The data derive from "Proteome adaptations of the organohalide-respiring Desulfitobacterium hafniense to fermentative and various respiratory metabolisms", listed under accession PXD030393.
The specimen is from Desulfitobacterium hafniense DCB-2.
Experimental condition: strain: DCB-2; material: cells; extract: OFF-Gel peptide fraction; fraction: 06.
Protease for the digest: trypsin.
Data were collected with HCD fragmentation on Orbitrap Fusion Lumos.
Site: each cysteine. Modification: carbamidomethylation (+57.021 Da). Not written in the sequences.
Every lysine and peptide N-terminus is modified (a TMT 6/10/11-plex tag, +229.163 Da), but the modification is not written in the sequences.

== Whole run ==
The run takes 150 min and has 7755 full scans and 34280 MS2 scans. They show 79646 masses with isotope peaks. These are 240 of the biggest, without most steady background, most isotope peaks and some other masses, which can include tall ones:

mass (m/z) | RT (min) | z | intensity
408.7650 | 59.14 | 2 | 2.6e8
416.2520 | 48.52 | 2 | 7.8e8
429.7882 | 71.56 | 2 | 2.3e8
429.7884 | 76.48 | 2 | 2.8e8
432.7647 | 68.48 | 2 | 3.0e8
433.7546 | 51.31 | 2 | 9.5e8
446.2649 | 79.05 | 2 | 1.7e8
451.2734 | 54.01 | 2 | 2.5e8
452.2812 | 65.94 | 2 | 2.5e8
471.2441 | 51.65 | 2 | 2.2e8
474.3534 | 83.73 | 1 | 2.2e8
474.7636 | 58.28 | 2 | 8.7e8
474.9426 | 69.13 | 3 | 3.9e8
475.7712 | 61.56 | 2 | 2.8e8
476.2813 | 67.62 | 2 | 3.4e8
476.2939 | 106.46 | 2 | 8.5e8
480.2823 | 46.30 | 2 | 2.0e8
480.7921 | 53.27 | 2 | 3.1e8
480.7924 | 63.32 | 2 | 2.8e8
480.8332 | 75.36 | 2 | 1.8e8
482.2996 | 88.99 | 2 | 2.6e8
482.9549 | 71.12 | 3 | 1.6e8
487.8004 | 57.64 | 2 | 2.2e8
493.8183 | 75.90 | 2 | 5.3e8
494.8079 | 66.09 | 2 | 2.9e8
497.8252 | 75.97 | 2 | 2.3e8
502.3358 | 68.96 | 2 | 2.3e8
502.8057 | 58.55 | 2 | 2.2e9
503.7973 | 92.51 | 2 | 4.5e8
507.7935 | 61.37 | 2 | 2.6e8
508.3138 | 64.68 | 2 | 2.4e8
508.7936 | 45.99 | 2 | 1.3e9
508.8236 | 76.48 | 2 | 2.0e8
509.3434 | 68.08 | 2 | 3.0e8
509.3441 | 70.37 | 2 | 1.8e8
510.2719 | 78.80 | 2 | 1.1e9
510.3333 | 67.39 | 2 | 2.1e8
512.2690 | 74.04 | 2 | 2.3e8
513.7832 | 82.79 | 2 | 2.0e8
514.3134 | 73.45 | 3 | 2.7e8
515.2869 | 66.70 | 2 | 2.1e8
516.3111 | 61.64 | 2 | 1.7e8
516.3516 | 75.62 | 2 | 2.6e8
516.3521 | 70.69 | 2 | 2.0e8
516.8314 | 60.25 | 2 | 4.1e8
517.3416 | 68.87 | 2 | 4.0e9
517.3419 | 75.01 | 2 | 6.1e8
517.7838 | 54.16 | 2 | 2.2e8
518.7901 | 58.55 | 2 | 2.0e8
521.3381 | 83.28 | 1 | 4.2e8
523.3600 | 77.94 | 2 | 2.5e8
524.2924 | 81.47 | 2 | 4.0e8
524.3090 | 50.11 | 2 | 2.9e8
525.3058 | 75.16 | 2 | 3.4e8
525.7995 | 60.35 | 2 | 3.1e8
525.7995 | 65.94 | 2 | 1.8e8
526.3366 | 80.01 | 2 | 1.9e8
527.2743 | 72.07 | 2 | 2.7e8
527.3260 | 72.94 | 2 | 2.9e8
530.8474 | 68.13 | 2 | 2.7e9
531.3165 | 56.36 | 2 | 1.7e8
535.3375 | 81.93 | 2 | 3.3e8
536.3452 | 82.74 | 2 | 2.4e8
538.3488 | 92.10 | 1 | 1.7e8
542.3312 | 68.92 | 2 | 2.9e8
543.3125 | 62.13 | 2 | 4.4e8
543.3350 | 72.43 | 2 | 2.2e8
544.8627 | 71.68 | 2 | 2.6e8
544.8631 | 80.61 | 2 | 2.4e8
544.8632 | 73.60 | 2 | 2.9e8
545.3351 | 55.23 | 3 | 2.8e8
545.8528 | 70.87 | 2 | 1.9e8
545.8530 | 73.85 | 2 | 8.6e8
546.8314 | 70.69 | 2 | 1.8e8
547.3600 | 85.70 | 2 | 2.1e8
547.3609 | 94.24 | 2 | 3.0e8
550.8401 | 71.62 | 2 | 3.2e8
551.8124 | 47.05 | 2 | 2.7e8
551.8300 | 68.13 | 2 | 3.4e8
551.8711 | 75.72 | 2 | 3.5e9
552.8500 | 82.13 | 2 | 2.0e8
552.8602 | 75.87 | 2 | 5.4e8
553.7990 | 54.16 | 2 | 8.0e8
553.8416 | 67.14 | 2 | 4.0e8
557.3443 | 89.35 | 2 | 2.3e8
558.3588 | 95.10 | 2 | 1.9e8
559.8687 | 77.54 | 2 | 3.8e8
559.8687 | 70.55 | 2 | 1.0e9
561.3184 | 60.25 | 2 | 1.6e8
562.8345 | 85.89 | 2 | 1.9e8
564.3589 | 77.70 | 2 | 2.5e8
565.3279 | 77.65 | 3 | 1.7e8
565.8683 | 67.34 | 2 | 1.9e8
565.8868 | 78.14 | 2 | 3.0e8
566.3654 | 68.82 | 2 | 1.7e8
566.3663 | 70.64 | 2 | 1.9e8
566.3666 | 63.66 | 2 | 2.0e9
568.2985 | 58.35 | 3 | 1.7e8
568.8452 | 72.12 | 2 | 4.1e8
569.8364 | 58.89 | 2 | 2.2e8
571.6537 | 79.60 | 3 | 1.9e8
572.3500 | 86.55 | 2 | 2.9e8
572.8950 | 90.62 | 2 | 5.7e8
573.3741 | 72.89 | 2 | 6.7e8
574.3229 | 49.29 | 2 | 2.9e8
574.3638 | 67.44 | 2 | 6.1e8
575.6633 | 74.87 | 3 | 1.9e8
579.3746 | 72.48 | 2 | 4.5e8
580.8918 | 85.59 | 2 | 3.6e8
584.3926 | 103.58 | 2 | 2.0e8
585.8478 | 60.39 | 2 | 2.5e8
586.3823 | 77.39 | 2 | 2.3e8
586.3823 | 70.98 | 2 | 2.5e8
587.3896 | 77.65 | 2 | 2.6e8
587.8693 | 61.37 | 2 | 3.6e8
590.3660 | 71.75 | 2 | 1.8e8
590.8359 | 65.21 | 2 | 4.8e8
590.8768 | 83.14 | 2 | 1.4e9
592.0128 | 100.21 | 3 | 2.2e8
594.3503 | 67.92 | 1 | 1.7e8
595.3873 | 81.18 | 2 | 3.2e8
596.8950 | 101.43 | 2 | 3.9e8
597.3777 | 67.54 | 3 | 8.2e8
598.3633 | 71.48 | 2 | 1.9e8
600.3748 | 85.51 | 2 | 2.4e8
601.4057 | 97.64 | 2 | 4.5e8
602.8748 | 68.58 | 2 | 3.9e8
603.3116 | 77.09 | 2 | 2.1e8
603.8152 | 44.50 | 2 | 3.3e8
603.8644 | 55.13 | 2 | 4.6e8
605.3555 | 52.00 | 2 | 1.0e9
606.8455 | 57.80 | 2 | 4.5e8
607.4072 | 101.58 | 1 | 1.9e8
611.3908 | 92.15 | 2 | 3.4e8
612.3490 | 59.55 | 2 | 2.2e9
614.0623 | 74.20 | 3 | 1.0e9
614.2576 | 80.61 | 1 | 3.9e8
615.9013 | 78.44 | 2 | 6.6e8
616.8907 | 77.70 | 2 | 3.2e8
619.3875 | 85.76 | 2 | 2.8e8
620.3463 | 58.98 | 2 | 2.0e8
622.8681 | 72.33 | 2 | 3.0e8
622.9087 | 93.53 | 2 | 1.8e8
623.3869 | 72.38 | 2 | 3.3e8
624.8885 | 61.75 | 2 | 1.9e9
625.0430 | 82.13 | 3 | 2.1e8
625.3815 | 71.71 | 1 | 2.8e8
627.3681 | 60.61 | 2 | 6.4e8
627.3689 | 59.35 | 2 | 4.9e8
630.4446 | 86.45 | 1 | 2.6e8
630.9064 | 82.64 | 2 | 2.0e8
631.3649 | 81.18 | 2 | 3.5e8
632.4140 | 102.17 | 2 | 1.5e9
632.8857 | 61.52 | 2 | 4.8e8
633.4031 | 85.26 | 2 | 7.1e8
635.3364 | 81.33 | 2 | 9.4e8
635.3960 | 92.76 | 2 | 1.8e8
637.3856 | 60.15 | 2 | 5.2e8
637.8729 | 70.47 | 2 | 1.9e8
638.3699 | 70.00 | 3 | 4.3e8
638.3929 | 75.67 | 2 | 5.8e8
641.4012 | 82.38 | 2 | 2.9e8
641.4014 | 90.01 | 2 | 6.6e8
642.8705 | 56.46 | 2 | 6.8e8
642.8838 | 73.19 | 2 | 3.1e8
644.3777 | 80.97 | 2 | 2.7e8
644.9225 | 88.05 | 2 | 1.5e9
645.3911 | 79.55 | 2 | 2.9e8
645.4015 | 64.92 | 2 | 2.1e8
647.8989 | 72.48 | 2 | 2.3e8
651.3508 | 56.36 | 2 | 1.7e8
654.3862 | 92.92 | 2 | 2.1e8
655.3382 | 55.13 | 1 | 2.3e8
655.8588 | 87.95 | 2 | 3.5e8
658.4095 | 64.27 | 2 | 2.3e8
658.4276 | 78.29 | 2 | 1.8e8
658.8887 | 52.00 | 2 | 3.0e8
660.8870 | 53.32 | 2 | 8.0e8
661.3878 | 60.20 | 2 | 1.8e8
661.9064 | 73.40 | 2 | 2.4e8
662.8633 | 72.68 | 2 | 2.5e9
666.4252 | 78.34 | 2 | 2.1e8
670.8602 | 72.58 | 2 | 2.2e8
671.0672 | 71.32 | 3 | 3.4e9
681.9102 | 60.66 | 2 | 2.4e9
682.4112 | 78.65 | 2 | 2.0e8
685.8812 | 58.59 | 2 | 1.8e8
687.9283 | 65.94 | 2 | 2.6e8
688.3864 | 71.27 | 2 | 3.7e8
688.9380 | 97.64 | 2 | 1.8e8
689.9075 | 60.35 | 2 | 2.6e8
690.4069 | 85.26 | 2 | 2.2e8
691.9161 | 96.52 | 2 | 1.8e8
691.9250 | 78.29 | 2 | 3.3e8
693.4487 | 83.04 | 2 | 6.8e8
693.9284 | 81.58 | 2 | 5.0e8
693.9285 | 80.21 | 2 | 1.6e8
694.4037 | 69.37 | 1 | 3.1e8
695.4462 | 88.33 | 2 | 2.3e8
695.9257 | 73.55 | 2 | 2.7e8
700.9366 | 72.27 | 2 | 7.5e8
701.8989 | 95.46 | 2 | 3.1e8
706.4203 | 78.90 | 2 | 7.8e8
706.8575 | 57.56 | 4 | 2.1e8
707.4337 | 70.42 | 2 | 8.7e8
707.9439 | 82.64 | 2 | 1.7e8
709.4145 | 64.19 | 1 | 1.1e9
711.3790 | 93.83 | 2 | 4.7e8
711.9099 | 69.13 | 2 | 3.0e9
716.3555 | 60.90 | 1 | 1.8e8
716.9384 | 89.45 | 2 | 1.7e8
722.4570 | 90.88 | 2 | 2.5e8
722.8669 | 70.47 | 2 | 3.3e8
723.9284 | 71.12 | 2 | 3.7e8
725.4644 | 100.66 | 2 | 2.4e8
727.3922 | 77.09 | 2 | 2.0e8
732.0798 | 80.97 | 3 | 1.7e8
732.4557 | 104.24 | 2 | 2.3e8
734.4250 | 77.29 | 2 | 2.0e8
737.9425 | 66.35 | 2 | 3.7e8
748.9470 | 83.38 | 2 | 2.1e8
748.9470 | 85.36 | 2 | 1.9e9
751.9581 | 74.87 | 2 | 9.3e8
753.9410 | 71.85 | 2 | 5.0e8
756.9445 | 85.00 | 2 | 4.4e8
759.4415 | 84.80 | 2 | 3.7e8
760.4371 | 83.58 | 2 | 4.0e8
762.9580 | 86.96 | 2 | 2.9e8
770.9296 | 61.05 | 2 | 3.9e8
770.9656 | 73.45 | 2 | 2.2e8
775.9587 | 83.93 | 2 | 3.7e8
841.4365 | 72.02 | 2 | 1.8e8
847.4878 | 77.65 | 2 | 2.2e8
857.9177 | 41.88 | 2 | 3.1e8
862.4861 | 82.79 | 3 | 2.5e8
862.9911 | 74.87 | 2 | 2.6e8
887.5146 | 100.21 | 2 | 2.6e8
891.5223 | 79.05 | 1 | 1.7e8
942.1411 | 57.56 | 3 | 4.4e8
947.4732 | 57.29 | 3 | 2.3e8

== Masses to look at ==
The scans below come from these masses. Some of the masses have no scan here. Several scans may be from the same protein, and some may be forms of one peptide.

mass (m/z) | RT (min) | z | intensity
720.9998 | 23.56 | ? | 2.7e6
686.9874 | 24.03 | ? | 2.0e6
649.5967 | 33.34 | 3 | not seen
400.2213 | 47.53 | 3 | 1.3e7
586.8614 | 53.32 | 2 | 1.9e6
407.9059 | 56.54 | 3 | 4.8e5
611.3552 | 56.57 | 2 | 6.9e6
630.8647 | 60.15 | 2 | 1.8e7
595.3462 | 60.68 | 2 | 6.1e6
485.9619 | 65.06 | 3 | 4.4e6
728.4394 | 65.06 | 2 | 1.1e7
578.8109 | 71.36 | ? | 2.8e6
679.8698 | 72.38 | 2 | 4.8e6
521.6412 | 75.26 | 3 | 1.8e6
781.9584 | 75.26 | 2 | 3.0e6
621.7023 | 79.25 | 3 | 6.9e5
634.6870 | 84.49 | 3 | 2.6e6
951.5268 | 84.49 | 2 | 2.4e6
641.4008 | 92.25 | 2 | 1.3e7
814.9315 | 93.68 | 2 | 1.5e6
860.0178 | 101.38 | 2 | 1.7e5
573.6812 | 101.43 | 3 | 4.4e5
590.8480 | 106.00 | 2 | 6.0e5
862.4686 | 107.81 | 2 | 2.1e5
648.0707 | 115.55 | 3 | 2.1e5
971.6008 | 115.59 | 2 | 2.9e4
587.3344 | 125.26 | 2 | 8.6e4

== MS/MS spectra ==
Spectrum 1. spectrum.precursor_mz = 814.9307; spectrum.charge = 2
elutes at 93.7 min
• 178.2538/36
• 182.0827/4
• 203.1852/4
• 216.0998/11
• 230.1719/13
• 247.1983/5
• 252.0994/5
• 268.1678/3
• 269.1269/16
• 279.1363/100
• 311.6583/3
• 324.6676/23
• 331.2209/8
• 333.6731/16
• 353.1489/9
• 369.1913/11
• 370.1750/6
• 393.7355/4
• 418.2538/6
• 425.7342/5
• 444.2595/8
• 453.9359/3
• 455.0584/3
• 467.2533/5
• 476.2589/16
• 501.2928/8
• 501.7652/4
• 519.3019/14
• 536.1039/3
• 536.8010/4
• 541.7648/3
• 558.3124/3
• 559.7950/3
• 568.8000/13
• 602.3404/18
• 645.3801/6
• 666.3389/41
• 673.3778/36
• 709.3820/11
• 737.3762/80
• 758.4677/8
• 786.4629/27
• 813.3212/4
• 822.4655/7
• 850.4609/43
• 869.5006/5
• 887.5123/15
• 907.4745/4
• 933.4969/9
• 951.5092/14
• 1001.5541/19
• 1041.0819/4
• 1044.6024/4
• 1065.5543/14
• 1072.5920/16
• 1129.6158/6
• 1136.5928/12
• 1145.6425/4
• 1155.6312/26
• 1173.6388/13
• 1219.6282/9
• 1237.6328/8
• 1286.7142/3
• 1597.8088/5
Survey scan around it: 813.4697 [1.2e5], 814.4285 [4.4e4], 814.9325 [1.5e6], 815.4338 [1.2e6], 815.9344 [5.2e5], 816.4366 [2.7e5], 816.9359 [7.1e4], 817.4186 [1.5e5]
Annotated peaks: 182.08: y1; 216.10: internal TN; 230.17: whole tag; 279.14: y2; 331.22: b1; 418.25: b2; 501.29: b3-H2O; 519.30: b3; 602.34: b4-CH4SO; 666.34: b4; 673.38: b5-CH4SO; 709.38: a5; 737.38: b5; 786.46: b6-CH4SO; 822.47: a6; 850.46: b6; 887.51: b7-CH4SO; 933.50: b7-H2O; 951.51: b7; 1001.55: b8-CH4SO; 1065.55: b8; 1072.59: b9-CH4SO; 1136.59: b9; 1173.64: b10-CH4SO; 1219.63: b10-H2O; 1237.63: b10
Best candidate: TSTM[+15.9949]ALTNATLPY
Assignment confidence: 0.99
Source protein: Alanine dehydrogenase (Dhaf_2068, B8FRW7)

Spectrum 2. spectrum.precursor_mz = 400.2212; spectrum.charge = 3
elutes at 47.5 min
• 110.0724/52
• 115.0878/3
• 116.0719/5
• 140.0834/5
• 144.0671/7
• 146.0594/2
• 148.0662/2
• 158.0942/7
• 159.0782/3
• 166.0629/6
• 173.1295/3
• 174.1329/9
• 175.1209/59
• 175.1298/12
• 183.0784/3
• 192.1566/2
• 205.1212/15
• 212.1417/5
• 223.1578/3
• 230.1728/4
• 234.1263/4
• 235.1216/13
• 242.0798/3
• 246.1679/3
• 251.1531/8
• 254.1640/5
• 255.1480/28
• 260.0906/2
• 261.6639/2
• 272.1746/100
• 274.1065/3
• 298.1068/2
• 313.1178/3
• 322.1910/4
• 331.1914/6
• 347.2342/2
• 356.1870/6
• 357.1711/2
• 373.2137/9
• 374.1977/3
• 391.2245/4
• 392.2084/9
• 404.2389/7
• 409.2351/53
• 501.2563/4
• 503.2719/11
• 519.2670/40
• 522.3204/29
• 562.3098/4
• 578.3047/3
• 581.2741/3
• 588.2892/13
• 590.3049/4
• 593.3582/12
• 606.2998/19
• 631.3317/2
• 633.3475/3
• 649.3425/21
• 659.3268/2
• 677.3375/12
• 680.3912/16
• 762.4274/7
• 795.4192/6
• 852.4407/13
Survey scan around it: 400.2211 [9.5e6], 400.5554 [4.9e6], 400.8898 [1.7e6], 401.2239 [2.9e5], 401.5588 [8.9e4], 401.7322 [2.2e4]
Annotated peaks: none
Best candidate: not identified

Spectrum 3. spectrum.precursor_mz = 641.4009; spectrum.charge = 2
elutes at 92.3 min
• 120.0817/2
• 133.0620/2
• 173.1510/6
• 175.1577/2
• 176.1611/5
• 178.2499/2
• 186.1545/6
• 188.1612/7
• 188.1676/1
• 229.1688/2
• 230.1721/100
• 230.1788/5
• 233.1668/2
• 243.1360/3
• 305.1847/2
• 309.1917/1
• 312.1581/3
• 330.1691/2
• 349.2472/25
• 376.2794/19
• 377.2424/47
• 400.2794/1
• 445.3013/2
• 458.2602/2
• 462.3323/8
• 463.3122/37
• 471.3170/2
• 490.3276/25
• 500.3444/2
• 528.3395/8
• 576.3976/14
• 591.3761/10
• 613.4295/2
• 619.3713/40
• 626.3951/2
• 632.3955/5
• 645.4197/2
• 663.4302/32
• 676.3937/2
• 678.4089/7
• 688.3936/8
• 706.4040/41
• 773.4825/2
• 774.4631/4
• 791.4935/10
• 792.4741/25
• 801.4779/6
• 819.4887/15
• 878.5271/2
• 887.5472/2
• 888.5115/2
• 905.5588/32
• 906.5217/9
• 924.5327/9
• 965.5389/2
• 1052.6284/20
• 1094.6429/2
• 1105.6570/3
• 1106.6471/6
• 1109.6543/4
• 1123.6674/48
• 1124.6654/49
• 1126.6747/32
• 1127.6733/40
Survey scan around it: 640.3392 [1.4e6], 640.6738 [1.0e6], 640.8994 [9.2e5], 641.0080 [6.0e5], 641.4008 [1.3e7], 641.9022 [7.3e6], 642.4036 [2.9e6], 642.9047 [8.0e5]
Annotated peaks: 120.08: immonium F; 230.17: whole tag; 243.14: internal LE; 312.16: internal LES-H2O; 330.17: internal LES; 349.25: a1; 376.28: y1; 377.24: b1; 445.30: y2-H2O; 462.33: a2; 463.31: y2; 490.33: b2; 576.40: y3; 591.38: a3; 619.37: b3; 632.40: precursor-H2O^2; 645.42: y4-H2O; 663.43: y4; 678.41: a4; 688.39: b4-H2O; 706.40: b4; 774.46: y5-H2O; 791.49: a5; 792.47: y5; 801.48: b5-H2O; 819.49: b5; 878.53: a6; 887.55: y6-H2O; 888.51: b6-H2O; 905.56: y6; 906.52: b6
Best candidate: FLESISK
Assignment confidence: 0.99
Source protein: DivIVA family protein (Dhaf_4043, B8FT37)

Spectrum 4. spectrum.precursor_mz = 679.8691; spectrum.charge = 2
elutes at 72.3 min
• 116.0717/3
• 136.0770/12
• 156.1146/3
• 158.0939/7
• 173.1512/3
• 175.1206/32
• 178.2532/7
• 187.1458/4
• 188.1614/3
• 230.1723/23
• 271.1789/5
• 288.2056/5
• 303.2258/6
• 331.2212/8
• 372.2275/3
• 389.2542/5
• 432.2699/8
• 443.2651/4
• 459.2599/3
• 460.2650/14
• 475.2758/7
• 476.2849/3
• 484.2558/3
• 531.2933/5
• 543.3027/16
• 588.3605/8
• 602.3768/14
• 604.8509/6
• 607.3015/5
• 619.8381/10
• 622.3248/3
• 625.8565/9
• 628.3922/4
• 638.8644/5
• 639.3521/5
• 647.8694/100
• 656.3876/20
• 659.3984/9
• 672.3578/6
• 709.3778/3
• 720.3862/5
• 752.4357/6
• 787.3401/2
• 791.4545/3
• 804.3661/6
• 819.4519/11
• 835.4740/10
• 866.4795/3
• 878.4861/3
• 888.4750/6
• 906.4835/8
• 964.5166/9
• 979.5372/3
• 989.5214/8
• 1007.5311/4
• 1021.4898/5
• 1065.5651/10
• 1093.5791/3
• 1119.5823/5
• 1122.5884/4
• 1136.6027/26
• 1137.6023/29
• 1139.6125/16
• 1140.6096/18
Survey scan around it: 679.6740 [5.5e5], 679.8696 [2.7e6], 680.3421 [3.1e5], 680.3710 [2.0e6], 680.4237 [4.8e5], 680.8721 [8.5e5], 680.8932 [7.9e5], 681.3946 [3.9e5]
Annotated peaks: 136.08: immonium Y; 158.09: y1-NH3; 175.12: y1; 230.17: whole tag; 271.18: y2-NH3; 288.21: y2; 303.23: a1; 331.22: b1; 372.23: y3-NH3; 389.25: y3; 432.27: a2; 459.26: y4-NH3; 460.27: b2; 476.28: y4; 543.30: b3-CH4SO; 607.30: b3; 622.32: y5-NH3; 639.35: y5; 647.87: precursor-CH4SO^2; 656.39: b4-CH4SO; 720.39: b4; 752.44: y6; 819.45: b5-CH4SO; 835.47: y7-CH4SO; 906.48: b6-CH4SO; 964.52: y8-CH4SO; 1007.53: b7-CH4SO
Best candidate: TEM[+15.9949]IYSTLR
Assignment confidence: 0.99
Source protein: Transcriptional regulator, GntR family (Dhaf_2044, B8FRU3)

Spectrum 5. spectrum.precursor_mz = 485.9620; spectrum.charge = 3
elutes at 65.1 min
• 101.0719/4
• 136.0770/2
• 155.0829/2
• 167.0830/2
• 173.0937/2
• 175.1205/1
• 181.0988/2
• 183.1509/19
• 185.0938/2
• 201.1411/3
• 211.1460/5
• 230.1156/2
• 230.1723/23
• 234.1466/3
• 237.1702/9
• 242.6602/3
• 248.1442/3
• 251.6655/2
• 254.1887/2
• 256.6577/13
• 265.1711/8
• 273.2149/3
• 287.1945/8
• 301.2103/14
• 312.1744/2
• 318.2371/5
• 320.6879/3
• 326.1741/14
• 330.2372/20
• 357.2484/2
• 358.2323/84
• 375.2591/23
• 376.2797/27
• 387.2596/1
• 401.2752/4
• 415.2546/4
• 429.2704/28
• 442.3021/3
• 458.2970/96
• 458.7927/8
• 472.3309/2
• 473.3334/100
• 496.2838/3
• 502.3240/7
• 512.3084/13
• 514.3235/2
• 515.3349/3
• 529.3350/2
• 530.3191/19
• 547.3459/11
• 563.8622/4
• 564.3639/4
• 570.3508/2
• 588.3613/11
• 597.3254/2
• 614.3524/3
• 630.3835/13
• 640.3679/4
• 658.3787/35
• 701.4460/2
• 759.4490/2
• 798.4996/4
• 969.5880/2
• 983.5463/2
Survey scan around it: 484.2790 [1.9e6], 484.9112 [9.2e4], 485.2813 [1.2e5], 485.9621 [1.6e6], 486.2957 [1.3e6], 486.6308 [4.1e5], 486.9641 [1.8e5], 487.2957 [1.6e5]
Annotated peaks: 101.07: immonium Q; 183.15: internal PL-CO; 211.15: internal PL; 230.12: internal QT; 230.17: whole tag; 237.17: y2^2; 273.21: a1; 301.21: b1; 326.17: internal PLD; 376.28: y1; 401.28: a2; 429.27: b2; 473.33: y2; 502.32: a3; 512.31: b3-H2O; 530.32: b3; 570.35: y3-H2O; 588.36: y3; 630.38: a4; 640.37: b4-H2O; 658.38: b4; 701.45: y4; 798.50: y5; 983.55: b7
Best candidate: AQTQPLDPK
Assignment confidence: 0.99
Source protein: Glycine--tRNA ligase beta subunit (glyS, B8FUJ0)

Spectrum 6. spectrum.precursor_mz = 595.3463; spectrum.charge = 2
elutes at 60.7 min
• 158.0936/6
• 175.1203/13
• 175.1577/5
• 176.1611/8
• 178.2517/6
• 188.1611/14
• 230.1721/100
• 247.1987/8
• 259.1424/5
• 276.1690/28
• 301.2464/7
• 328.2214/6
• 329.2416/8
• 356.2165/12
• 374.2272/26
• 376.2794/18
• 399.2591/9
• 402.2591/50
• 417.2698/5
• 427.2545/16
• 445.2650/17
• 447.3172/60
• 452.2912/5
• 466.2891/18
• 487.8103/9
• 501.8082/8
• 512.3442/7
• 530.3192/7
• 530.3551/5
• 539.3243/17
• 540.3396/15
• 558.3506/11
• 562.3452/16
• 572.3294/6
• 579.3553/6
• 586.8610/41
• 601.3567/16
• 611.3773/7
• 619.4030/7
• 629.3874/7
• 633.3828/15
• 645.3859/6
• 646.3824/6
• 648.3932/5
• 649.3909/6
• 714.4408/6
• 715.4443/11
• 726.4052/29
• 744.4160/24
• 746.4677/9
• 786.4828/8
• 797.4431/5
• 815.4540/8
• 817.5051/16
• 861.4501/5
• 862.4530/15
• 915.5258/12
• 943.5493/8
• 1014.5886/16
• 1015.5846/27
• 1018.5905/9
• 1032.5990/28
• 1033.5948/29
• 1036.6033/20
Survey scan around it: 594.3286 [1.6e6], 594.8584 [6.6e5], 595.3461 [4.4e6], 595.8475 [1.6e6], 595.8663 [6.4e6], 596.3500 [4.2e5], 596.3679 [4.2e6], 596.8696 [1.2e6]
Annotated peaks: 158.09: y1-NH3; 175.12: y1; 230.17: whole tag; 259.14: y2-NH3; 276.17: y2; 301.25: a1; 329.24: b1; 601.36: b4; 714.44: b5; 861.45: y8
Best candidate: VTGNLAETR
Assignment confidence: 0.90
Source protein: Precorrin-6y C5,15-methyltransferase (Decarboxylating), CbiE subunit (Dhaf_1296, B8G234)

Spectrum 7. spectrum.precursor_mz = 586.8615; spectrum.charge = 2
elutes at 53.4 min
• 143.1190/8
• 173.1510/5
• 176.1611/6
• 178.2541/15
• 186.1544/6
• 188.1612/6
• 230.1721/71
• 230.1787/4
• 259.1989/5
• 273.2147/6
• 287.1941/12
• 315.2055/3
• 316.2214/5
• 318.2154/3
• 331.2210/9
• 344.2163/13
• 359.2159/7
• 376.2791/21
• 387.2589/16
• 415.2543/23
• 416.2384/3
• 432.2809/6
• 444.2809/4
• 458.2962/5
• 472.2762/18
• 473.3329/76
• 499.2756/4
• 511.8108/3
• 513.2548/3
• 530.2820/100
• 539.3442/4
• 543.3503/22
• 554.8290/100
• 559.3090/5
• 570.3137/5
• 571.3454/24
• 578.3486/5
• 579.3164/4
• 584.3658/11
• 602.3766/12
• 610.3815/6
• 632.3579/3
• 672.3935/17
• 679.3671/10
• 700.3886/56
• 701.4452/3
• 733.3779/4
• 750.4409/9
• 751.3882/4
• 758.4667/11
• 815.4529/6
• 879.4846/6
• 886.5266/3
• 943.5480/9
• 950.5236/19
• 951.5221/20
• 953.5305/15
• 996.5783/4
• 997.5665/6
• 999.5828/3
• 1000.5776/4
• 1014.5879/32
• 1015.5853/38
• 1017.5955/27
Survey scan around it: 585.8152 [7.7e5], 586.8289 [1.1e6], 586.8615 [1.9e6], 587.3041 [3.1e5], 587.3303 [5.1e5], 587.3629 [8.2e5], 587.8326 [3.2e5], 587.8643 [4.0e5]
Annotated peaks: 230.17: whole tag; 259.20: a1; 287.19: b1; 376.28: y1; 387.26: a2; 415.25: b2; 444.28: a3; 472.28: b3; 473.33: y2; 543.35: a4; 571.35: b4; 578.35: precursor-NH3^2; 584.37: y3-H2O; 602.38: y3; 672.39: a5; 700.39: b5; 701.45: y4; 758.47: y5; 886.53: y6
Best candidate: GQGVEPK
Assignment confidence: 0.99
Source protein: Glycine--tRNA ligase beta subunit (glyS, B8FUJ0)

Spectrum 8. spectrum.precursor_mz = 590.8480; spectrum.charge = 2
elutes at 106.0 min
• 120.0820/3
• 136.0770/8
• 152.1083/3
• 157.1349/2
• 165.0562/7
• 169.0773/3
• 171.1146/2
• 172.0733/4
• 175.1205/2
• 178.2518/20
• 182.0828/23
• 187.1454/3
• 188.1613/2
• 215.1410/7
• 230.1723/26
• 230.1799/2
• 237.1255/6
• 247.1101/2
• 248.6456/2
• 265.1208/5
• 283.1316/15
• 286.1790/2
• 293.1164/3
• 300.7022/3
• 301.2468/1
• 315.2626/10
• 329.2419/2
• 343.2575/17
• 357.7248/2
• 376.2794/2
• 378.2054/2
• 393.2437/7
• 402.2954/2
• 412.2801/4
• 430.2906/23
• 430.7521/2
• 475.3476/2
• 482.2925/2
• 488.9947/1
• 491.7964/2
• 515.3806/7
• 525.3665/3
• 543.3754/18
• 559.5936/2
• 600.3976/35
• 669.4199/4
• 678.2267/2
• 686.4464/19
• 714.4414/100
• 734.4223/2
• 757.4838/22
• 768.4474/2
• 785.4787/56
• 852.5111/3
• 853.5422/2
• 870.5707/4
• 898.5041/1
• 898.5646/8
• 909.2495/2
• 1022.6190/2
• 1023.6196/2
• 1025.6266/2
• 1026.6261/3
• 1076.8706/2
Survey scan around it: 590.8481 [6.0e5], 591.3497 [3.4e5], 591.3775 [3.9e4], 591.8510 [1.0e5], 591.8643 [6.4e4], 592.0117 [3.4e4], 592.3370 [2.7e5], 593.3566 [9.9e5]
Annotated peaks: 136.08: immonium Y; 171.11: internal LG; 172.07: internal GN; 182.08: y1; 187.15: internal LT-CO; 215.14: internal LT; 230.17: whole tag; 265.12: y2-H2O; 283.13: y2; 286.18: internal ALT; 315.26: a1; 343.26: b1; 378.21: y3-H2O; 402.30: a2; 412.28: b2-H2O; 430.29: b2; 515.38: a3; 525.37: b3-H2O; 543.38: b3; 600.40: b4; 686.45: a5; 714.44: b5; 757.48: a6; 768.45: b6-NH3; 785.48: b6; 870.57: a7; 898.56: b7
Best candidate: ISLGNALTY
Assignment confidence: 0.99
Source protein: Precorrin-6y C5,15-methyltransferase (Decarboxylating), CbiE subunit (Dhaf_1296, B8G234)

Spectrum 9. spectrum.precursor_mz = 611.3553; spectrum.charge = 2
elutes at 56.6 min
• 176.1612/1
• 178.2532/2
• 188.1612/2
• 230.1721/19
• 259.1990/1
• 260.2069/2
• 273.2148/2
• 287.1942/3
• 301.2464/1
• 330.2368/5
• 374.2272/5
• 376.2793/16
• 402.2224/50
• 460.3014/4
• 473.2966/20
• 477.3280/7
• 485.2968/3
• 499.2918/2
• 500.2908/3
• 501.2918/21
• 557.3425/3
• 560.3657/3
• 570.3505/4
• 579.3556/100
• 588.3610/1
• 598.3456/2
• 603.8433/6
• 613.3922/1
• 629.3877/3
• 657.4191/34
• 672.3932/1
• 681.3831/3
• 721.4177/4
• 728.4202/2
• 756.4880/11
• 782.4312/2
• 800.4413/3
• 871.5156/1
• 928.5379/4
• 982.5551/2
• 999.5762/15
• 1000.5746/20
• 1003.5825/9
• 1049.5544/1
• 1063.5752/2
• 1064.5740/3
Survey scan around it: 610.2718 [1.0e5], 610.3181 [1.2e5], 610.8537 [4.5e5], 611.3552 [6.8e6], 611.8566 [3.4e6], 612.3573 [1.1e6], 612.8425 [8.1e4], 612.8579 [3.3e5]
Annotated peaks: 230.17: whole tag; 259.20: a1; 287.19: b1; 374.23: a2; 376.28: y1; 402.22: b2; 460.30: y2-NH3; 473.30: a3; 477.33: y2; 501.29: b3; 560.37: y3-CH4SO; 570.35: a4; 579.36: precursor-CH4SO^2; 598.35: b4; 657.42: y4-CH4SO; 681.38: b5-CH4SO; 721.42: y4; 756.49: y5-CH4SO; 782.43: b6-CH4SO; 871.52: y6-CH4SO
Best candidate: GDVPM[+15.9949]TK
Assignment confidence: 0.99
Source protein: Precorrin-6y C5,15-methyltransferase (Decarboxylating), CbiE subunit (Dhaf_1296, B8G234)

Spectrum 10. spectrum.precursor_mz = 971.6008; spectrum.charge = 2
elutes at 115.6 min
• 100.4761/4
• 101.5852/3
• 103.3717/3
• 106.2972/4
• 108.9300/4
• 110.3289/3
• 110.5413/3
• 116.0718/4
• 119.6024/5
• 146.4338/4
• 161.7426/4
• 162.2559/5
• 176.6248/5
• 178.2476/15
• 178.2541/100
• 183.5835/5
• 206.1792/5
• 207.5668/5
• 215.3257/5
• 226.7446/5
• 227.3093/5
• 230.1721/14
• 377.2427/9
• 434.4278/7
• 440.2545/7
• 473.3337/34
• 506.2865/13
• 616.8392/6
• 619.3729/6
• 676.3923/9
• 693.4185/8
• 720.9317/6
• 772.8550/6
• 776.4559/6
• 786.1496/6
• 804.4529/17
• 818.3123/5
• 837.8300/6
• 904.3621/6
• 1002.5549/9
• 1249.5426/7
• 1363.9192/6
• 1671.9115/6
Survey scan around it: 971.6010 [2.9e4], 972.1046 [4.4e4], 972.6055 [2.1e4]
Annotated peaks: 230.17: whole tag; 377.24: b1; 440.25: internal QPTL; 473.33: y2; 506.29: b2; 619.37: b3; 676.39: b4; 776.46: a5; 804.45: b5; 1002.55: b7
Best candidate: FELGQPTLQLLPK
Assignment confidence: 0.99
Source protein: Glycine--tRNA ligase beta subunit (glyS, B8FUJ0)

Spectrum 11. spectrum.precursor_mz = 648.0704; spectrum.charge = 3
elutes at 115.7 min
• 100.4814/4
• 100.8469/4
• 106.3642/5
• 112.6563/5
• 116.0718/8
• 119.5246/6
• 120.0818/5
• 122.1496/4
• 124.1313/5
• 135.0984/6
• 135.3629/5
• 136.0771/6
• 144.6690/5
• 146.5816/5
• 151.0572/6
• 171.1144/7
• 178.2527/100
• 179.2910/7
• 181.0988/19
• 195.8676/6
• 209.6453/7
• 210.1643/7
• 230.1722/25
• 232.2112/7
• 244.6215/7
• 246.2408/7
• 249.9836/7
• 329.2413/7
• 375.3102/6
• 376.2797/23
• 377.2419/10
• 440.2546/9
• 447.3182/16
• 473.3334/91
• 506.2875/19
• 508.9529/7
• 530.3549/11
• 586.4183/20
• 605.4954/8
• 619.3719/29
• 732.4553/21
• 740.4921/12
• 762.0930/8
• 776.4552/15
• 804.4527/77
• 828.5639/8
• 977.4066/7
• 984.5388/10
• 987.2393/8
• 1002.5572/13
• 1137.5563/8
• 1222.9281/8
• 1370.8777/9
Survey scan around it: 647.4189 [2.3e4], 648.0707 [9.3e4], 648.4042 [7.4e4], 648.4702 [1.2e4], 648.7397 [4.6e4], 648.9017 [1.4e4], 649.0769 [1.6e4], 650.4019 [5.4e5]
The same neutral mass as scan 10, at another charge and at about the same time. The peaks in common include that scan's b1, b2, b3, b5, b7 and y2.
Annotated peaks: 120.08: immonium F; 230.17: whole tag; 376.28: y1; 377.24: b1; 440.25: internal QPTL; 473.33: y2; 506.29: b2; 586.42: y3; 619.37: b3; 776.46: a5; 804.45: b5; 984.54: b7-H2O; 1002.56: b7
Best candidate: FELGQPTLQLLPK
Assignment confidence: 0.99
Source protein: Glycine--tRNA ligase beta subunit (glyS, B8FUJ0)

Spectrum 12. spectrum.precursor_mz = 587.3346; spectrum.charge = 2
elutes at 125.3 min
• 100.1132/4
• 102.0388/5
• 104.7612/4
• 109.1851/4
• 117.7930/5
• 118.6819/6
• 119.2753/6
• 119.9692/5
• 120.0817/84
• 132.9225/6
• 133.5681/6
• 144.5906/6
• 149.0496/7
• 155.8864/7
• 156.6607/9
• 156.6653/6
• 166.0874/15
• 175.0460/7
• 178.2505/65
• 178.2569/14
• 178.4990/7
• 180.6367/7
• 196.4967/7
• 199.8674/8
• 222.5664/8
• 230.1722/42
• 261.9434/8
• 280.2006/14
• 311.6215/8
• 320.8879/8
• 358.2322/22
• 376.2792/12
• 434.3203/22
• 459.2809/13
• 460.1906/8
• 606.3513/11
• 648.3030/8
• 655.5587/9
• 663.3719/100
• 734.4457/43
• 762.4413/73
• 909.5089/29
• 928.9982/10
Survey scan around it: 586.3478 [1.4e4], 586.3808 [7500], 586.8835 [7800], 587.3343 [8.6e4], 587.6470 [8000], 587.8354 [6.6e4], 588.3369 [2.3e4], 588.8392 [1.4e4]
Annotated peaks: 120.08: immonium F; 166.09: y1; 230.17: whole tag; 358.23: b1; 459.28: b2; 606.35: b3; 663.37: b4; 734.45: a5; 762.44: b5; 909.51: b6
Best candidate: QTFGVFVF
Assignment confidence: 0.99
Source protein: Alkyl hydroperoxide reductase F subunit (Dhaf_0477, B8FTZ5)

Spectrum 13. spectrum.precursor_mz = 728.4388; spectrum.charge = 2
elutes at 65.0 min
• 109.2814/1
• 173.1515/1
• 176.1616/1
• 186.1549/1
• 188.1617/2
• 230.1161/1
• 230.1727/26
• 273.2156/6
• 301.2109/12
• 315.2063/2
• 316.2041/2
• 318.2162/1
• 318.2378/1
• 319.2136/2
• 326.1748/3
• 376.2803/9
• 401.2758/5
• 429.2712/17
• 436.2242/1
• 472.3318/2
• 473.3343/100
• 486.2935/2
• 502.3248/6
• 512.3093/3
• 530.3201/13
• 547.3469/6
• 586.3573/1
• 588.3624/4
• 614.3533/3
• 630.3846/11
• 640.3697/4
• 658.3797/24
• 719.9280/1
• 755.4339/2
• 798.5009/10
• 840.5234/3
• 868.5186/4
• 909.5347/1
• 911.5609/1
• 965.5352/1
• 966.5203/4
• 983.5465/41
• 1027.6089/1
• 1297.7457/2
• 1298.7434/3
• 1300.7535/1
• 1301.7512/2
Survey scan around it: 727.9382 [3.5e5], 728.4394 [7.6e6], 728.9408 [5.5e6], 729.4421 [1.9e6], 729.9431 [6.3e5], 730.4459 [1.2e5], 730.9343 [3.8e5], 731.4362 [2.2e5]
The same neutral mass as scan 5, at another charge and at about the same time. Recurring here: that scan's b2, b3, b4, b7, y1, y2, y3 and y5.
Annotated peaks: 230.12: internal QT; 230.17: whole tag; 273.22: a1; 301.21: b1; 326.17: internal PLD; 376.28: y1; 401.28: a2; 429.27: b2; 473.33: y2; 502.32: a3; 512.31: b3-H2O; 530.32: b3; 588.36: y3; 630.38: a4; 640.37: b4-H2O; 658.38: b4; 719.93: precursor-NH3^2; 755.43: b5; 798.50: y5; 840.52: a6; 868.52: b6; 909.53: y6-NH3; 965.54: b7-H2O; 966.52: b7-NH3; 983.55: b7; 1027.61: y7
Best candidate: AQTQPLDPK
Assignment confidence: 0.99
Source protein: Glycine--tRNA ligase beta subunit (glyS, B8FUJ0)

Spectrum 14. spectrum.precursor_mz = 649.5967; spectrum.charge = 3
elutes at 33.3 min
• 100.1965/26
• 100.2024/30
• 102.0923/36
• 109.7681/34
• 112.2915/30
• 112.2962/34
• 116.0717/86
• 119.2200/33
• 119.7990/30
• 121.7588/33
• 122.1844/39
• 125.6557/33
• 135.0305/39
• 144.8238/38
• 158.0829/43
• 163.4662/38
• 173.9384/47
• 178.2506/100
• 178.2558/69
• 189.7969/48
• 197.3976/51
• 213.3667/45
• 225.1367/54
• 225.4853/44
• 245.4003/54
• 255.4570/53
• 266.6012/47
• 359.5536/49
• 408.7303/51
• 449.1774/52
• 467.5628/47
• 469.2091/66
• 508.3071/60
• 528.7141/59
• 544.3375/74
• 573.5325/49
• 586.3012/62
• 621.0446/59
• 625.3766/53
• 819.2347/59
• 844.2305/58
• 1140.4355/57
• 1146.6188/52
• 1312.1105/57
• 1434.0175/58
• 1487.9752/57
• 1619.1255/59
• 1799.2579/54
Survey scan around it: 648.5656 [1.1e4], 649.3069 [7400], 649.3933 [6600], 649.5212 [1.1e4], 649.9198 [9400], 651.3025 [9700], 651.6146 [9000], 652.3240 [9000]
Annotated peaks: none
Best candidate: unassigned

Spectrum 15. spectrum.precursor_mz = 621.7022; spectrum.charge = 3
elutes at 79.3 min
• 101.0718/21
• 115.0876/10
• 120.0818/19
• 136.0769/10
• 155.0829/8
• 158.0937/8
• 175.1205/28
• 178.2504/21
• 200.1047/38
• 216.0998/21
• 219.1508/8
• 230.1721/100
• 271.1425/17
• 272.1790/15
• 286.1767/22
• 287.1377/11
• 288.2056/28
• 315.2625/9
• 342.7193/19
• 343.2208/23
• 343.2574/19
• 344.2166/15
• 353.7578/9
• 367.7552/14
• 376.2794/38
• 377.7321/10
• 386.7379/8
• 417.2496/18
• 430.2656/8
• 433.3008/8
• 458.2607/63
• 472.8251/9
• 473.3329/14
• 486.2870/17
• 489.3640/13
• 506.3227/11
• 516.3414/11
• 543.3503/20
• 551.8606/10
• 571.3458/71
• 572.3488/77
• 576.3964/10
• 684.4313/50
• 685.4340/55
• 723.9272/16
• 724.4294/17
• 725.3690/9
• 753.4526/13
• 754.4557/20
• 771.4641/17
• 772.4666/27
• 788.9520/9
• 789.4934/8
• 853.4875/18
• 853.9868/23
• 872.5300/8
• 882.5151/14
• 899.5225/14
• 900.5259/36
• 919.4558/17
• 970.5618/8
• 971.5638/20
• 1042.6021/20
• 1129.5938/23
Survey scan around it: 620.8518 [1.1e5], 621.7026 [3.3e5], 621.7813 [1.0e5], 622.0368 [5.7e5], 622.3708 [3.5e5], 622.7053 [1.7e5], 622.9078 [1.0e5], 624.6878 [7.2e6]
Annotated peaks: 120.08: immonium F; 158.09: y1-NH3; 175.12: y1; 230.17: whole tag; 288.21: y2; 367.76: b2^2; 417.25: y3; 472.83: b4^2; 516.34: b5^2; 543.35: b6-NH3^2; 551.86: b6^2; 723.93: b10^2; 724.43: b10^2 isotope; 919.46: y9; 1129.59: y11
Best candidate: FKPISAATGDEIR
Assignment confidence: 0.99
Source protein: XkdN-like protein (Dhaf_1415, B8FNU6)

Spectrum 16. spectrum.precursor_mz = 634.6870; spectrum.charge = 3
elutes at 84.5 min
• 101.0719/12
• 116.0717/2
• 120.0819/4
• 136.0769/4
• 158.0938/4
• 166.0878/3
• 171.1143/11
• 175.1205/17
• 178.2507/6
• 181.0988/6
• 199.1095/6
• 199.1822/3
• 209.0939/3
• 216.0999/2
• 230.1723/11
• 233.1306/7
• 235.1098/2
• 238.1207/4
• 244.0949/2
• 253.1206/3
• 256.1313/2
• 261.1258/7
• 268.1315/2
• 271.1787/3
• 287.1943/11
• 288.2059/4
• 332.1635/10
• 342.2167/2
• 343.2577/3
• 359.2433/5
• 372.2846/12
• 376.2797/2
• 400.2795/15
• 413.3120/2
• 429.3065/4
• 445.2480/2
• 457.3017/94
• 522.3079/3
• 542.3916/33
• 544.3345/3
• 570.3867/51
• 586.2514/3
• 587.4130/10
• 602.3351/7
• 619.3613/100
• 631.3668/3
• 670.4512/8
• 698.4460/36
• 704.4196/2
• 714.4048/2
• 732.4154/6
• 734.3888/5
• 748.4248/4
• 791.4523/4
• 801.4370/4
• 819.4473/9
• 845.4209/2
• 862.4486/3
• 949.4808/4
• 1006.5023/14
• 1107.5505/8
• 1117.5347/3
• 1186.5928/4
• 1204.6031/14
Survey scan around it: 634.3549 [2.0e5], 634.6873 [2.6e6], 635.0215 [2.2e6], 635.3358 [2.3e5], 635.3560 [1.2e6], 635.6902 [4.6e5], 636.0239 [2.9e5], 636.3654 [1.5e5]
Annotated peaks: 101.07: immonium Q; 136.08: immonium Y; 158.09: y1-NH3; 171.11: internal IG; 175.12: y1; 181.10: internal PT-H2O; 199.11: internal PT; 216.10: internal SQ; 230.17: whole tag; 233.13: internal PY-CO; 235.11: internal YA; 238.12: internal PTG-H2O; 244.09: internal QD; 256.13: internal PTG; 261.13: internal PY; 271.18: y2-NH3; 287.19: b1; 288.21: y2; 332.16: internal PYA; 342.22: y3-NH3; 359.24: y3; 372.28: a2; 400.28: b2; 429.31: a3; 445.25: internal PYAL; 457.30: b3; 522.31: y4; 542.39: a4; 570.39: b4; 586.25: internal PTGSQD; 602.34: y5-NH3; 619.36: y5; 670.45: a5; 698.45: b5; 734.39: y6; 845.42: y7-NH3; 862.45: y7; 949.48: y8; 1006.50: y9; 1107.55: y10; 1186.59: y11-H2O; 1204.60: y11
Best candidate: GIGIQPTGSQDPYALR
Assignment confidence: 0.99
Source protein: Glycine--tRNA ligase beta subunit (glyS, B8FUJ0)

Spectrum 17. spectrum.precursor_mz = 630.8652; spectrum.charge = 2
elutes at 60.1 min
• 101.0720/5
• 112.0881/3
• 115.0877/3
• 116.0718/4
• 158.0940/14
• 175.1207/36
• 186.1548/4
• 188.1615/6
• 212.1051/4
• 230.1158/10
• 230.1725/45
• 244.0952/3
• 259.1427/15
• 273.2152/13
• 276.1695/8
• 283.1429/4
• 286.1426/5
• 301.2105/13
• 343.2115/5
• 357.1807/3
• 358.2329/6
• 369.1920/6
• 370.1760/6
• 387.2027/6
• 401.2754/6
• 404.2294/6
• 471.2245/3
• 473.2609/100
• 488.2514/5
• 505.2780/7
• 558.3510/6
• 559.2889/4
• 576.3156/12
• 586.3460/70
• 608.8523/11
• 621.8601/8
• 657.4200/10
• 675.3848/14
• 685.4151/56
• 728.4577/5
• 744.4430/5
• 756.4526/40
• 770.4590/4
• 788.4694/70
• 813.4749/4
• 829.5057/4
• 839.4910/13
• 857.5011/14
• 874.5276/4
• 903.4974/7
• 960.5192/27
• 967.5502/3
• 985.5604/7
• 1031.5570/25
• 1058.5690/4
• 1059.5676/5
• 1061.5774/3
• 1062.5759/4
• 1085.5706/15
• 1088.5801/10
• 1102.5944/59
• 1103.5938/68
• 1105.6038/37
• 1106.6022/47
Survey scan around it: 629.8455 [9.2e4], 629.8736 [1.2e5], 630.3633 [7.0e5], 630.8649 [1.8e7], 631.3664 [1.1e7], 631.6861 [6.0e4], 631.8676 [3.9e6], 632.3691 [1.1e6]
Annotated peaks: 101.07: immonium Q; 112.09: immonium R-NH3; 158.09: y1-NH3; 175.12: y1; 212.11: internal TQ-H2O; 230.12: internal TQ; 230.17: whole tag; 259.14: y2-NH3; 273.22: a1; 276.17: y2; 286.14: internal GDI; 301.21: b1; 358.23: b2; 387.20: y3-NH3; 404.23: y3; 473.26: b3; 488.25: y4-NH3; 505.28: y4; 558.35: a4; 559.29: y5-NH3; 576.32: y5; 586.35: b4; 621.86: precursor-H2O^2; 657.42: a5; 675.38: y6; 685.42: b5; 728.46: a6; 756.45: b6; 770.46: y7-H2O; 788.47: y7; 829.51: a7; 839.49: b7-H2O; 857.50: b7; 903.50: y8; 960.52: y9; 967.55: b8-H2O; 985.56: b8
Best candidate: AGDIVATQTR
Assignment confidence: 0.99
Source protein: Transcriptional regulator, GntR family (Dhaf_2044, B8FRU3)

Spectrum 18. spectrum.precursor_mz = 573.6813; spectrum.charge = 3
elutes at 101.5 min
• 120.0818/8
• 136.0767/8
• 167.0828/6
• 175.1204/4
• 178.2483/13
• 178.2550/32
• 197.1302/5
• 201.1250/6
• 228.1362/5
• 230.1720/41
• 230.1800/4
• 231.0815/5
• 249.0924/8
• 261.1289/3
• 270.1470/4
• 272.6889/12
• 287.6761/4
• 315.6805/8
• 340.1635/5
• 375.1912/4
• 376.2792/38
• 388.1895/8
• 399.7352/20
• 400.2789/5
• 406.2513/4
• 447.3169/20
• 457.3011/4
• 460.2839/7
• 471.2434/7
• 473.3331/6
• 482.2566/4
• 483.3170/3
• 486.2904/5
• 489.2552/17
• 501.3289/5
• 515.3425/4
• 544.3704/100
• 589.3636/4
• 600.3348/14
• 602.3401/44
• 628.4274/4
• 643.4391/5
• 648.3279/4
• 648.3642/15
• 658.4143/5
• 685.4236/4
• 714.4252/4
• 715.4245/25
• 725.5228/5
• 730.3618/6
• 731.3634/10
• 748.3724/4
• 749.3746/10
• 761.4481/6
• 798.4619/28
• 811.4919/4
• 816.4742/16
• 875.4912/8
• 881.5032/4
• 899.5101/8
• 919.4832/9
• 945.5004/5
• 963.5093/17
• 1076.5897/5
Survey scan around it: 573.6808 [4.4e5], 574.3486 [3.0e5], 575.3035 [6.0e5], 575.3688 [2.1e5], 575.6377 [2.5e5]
Annotated peaks: 230.17: whole tag; 272.69: y3^2; 376.28: y1; 447.32: y2; 460.28: y6^2; 544.37: y3; 643.44: y4; 945.50: b6-H2O; 963.51: b6; 1076.59: b7
Best candidate: QDIITM[+31.9898]LVPAK
Assignment confidence: 0.85
Source protein: Transketolase domain protein (Dhaf_4745, B8FYY8)

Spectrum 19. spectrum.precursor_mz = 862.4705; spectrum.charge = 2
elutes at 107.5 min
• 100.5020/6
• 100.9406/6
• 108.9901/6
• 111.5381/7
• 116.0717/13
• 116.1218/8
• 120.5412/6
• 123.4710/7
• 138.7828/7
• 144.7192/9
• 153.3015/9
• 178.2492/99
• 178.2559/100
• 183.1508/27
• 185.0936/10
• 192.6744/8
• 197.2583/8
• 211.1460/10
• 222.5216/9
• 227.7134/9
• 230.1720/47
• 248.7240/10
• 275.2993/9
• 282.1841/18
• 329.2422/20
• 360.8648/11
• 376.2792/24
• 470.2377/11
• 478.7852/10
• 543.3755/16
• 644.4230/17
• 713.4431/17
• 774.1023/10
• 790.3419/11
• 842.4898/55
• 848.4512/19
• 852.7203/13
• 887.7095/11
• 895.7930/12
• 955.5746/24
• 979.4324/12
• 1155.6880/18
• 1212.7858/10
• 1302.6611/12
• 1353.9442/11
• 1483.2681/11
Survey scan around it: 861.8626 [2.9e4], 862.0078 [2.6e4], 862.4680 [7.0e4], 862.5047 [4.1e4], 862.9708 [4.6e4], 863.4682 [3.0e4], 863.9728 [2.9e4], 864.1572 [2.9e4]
Annotated peaks: none
Best candidate: no reliable match

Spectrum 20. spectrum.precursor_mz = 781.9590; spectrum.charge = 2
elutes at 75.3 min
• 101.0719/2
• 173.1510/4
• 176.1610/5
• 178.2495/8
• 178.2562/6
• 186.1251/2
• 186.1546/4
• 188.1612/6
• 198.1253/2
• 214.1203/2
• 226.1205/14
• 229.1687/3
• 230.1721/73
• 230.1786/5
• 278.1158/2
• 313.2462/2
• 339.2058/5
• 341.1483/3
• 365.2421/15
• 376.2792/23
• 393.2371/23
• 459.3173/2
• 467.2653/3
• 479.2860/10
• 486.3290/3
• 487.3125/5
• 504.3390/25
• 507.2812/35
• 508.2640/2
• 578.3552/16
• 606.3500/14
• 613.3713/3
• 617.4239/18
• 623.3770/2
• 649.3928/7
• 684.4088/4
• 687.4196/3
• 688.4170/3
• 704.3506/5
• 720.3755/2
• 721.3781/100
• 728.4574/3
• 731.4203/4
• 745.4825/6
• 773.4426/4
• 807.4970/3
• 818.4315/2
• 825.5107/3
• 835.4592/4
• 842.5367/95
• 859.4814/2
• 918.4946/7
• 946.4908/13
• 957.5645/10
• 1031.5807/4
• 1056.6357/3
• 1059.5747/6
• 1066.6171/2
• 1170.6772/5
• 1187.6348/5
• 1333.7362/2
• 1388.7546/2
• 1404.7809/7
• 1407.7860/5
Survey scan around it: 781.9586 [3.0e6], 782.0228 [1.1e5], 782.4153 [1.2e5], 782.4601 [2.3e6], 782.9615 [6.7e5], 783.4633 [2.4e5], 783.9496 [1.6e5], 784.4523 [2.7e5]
Annotated peaks: 101.07: immonium Q; 186.13: internal NV-CO; 198.13: internal PQ-CO; 214.12: internal NV; 226.12: internal PQ; 230.17: whole tag; 339.21: internal PQI; 341.15: internal DPQ; 365.24: a1; 376.28: y1; 393.24: b1; 467.27: internal PQIQ; 479.29: y6^2; 486.33: y2-H2O; 487.31: y2-NH3; 504.34: y2; 507.28: b2; 578.36: a3; 606.35: b3; 617.42: y3; 704.35: b4-NH3; 721.38: b4; 728.46: y4-NH3; 745.48: y4; 773.44: precursor-NH3^2; 818.43: b5; 825.51: y5-NH3; 842.54: y5; 918.49: a6; 946.49: b6; 957.56: y6; 1031.58: a7; 1056.64: y7; 1059.57: b7; 1170.68: y8; 1187.63: b8
Best candidate: YNVDPQIQK
Assignment confidence: 0.99
Source protein: Thoeris protein ThsB TIR-like domain-containing protein (Dhaf_4659, B8FXQ5)

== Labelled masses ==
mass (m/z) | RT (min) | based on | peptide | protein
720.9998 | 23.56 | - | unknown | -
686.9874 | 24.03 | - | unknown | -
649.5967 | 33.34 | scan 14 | unknown | -
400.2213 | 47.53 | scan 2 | unknown | -
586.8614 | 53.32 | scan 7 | GQGVEPK | glyS
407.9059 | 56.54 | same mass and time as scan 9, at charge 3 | GDVPM[+15.9949]TK | Precorrin-6y C5,15-methyltransferase (Decarboxylating), CbiE subunit (B8G234)
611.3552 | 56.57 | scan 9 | GDVPM[+15.9949]TK | Precorrin-6y C5,15-methyltransferase (Decarboxylating), CbiE subunit (B8G234)
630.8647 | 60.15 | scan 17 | AGDIVATQTR | Transcriptional regulator, GntR family (B8FRU3)
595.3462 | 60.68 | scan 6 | VTGNLAETR | Precorrin-6y C5,15-methyltransferase (Decarboxylating), CbiE subunit (B8G234)
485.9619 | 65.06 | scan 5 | AQTQPLDPK | glyS
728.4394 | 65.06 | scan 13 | AQTQPLDPK | glyS
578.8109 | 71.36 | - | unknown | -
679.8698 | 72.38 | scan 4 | TEM[+15.9949]IYSTLR | Transcriptional regulator, GntR family (B8FRU3)
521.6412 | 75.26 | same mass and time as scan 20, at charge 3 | YNVDPQIQK | Thoeris protein ThsB TIR-like domain-containing protein (B8FXQ5)
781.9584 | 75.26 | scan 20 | YNVDPQIQK | Thoeris protein ThsB TIR-like domain-containing protein (B8FXQ5)
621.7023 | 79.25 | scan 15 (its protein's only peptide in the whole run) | FKPISAATGDEIR | XkdN-like protein (B8FNU6) (rests on one peptide)
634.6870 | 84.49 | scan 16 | GIGIQPTGSQDPYALR | glyS
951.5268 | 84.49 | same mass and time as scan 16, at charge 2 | GIGIQPTGSQDPYALR | glyS
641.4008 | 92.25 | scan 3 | FLESISK | DivIVA family protein (B8FT37)
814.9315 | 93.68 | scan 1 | TSTM[+15.9949]ALTNATLPY | Alanine dehydrogenase (B8FRW7)
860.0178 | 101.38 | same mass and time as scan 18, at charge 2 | QDIITM[+31.9898]LVPAK | Transketolase domain protein (B8FYY8)
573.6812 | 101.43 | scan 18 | QDIITM[+31.9898]LVPAK | Transketolase domain protein (B8FYY8)
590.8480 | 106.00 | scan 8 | ISLGNALTY | Precorrin-6y C5,15-methyltransferase (Decarboxylating), CbiE subunit (B8G234)
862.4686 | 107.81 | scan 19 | unknown | -
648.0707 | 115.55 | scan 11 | FELGQPTLQLLPK | glyS
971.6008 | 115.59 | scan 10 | FELGQPTLQLLPK | glyS
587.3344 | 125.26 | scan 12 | QTFGVFVF | Alkyl hydroperoxide reductase F subunit (B8FTZ5)

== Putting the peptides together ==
- Scans 4 and 17: 2 peptides of Transcriptional regulator, GntR family (Dhaf_2044, B8FRU3). These scans cover residues 14-22 and 199-208 of its 221 residues.
- Scans 5, 7, 10, 11, 13 and 16: 4 peptides of Glycine--tRNA ligase beta subunit (glyS, B8FUJ0). These scans cover residues 96-102, 120-132, 466-481 and 597-605 of its 690 residues.
- Scans 6, 8 and 9: 3 peptides of Precorrin-6y C5,15-methyltransferase (Decarboxylating), CbiE subunit (Dhaf_1296, B8G234). These scans cover residues 97-105, 214-222 and 279-285 of its 455 residues.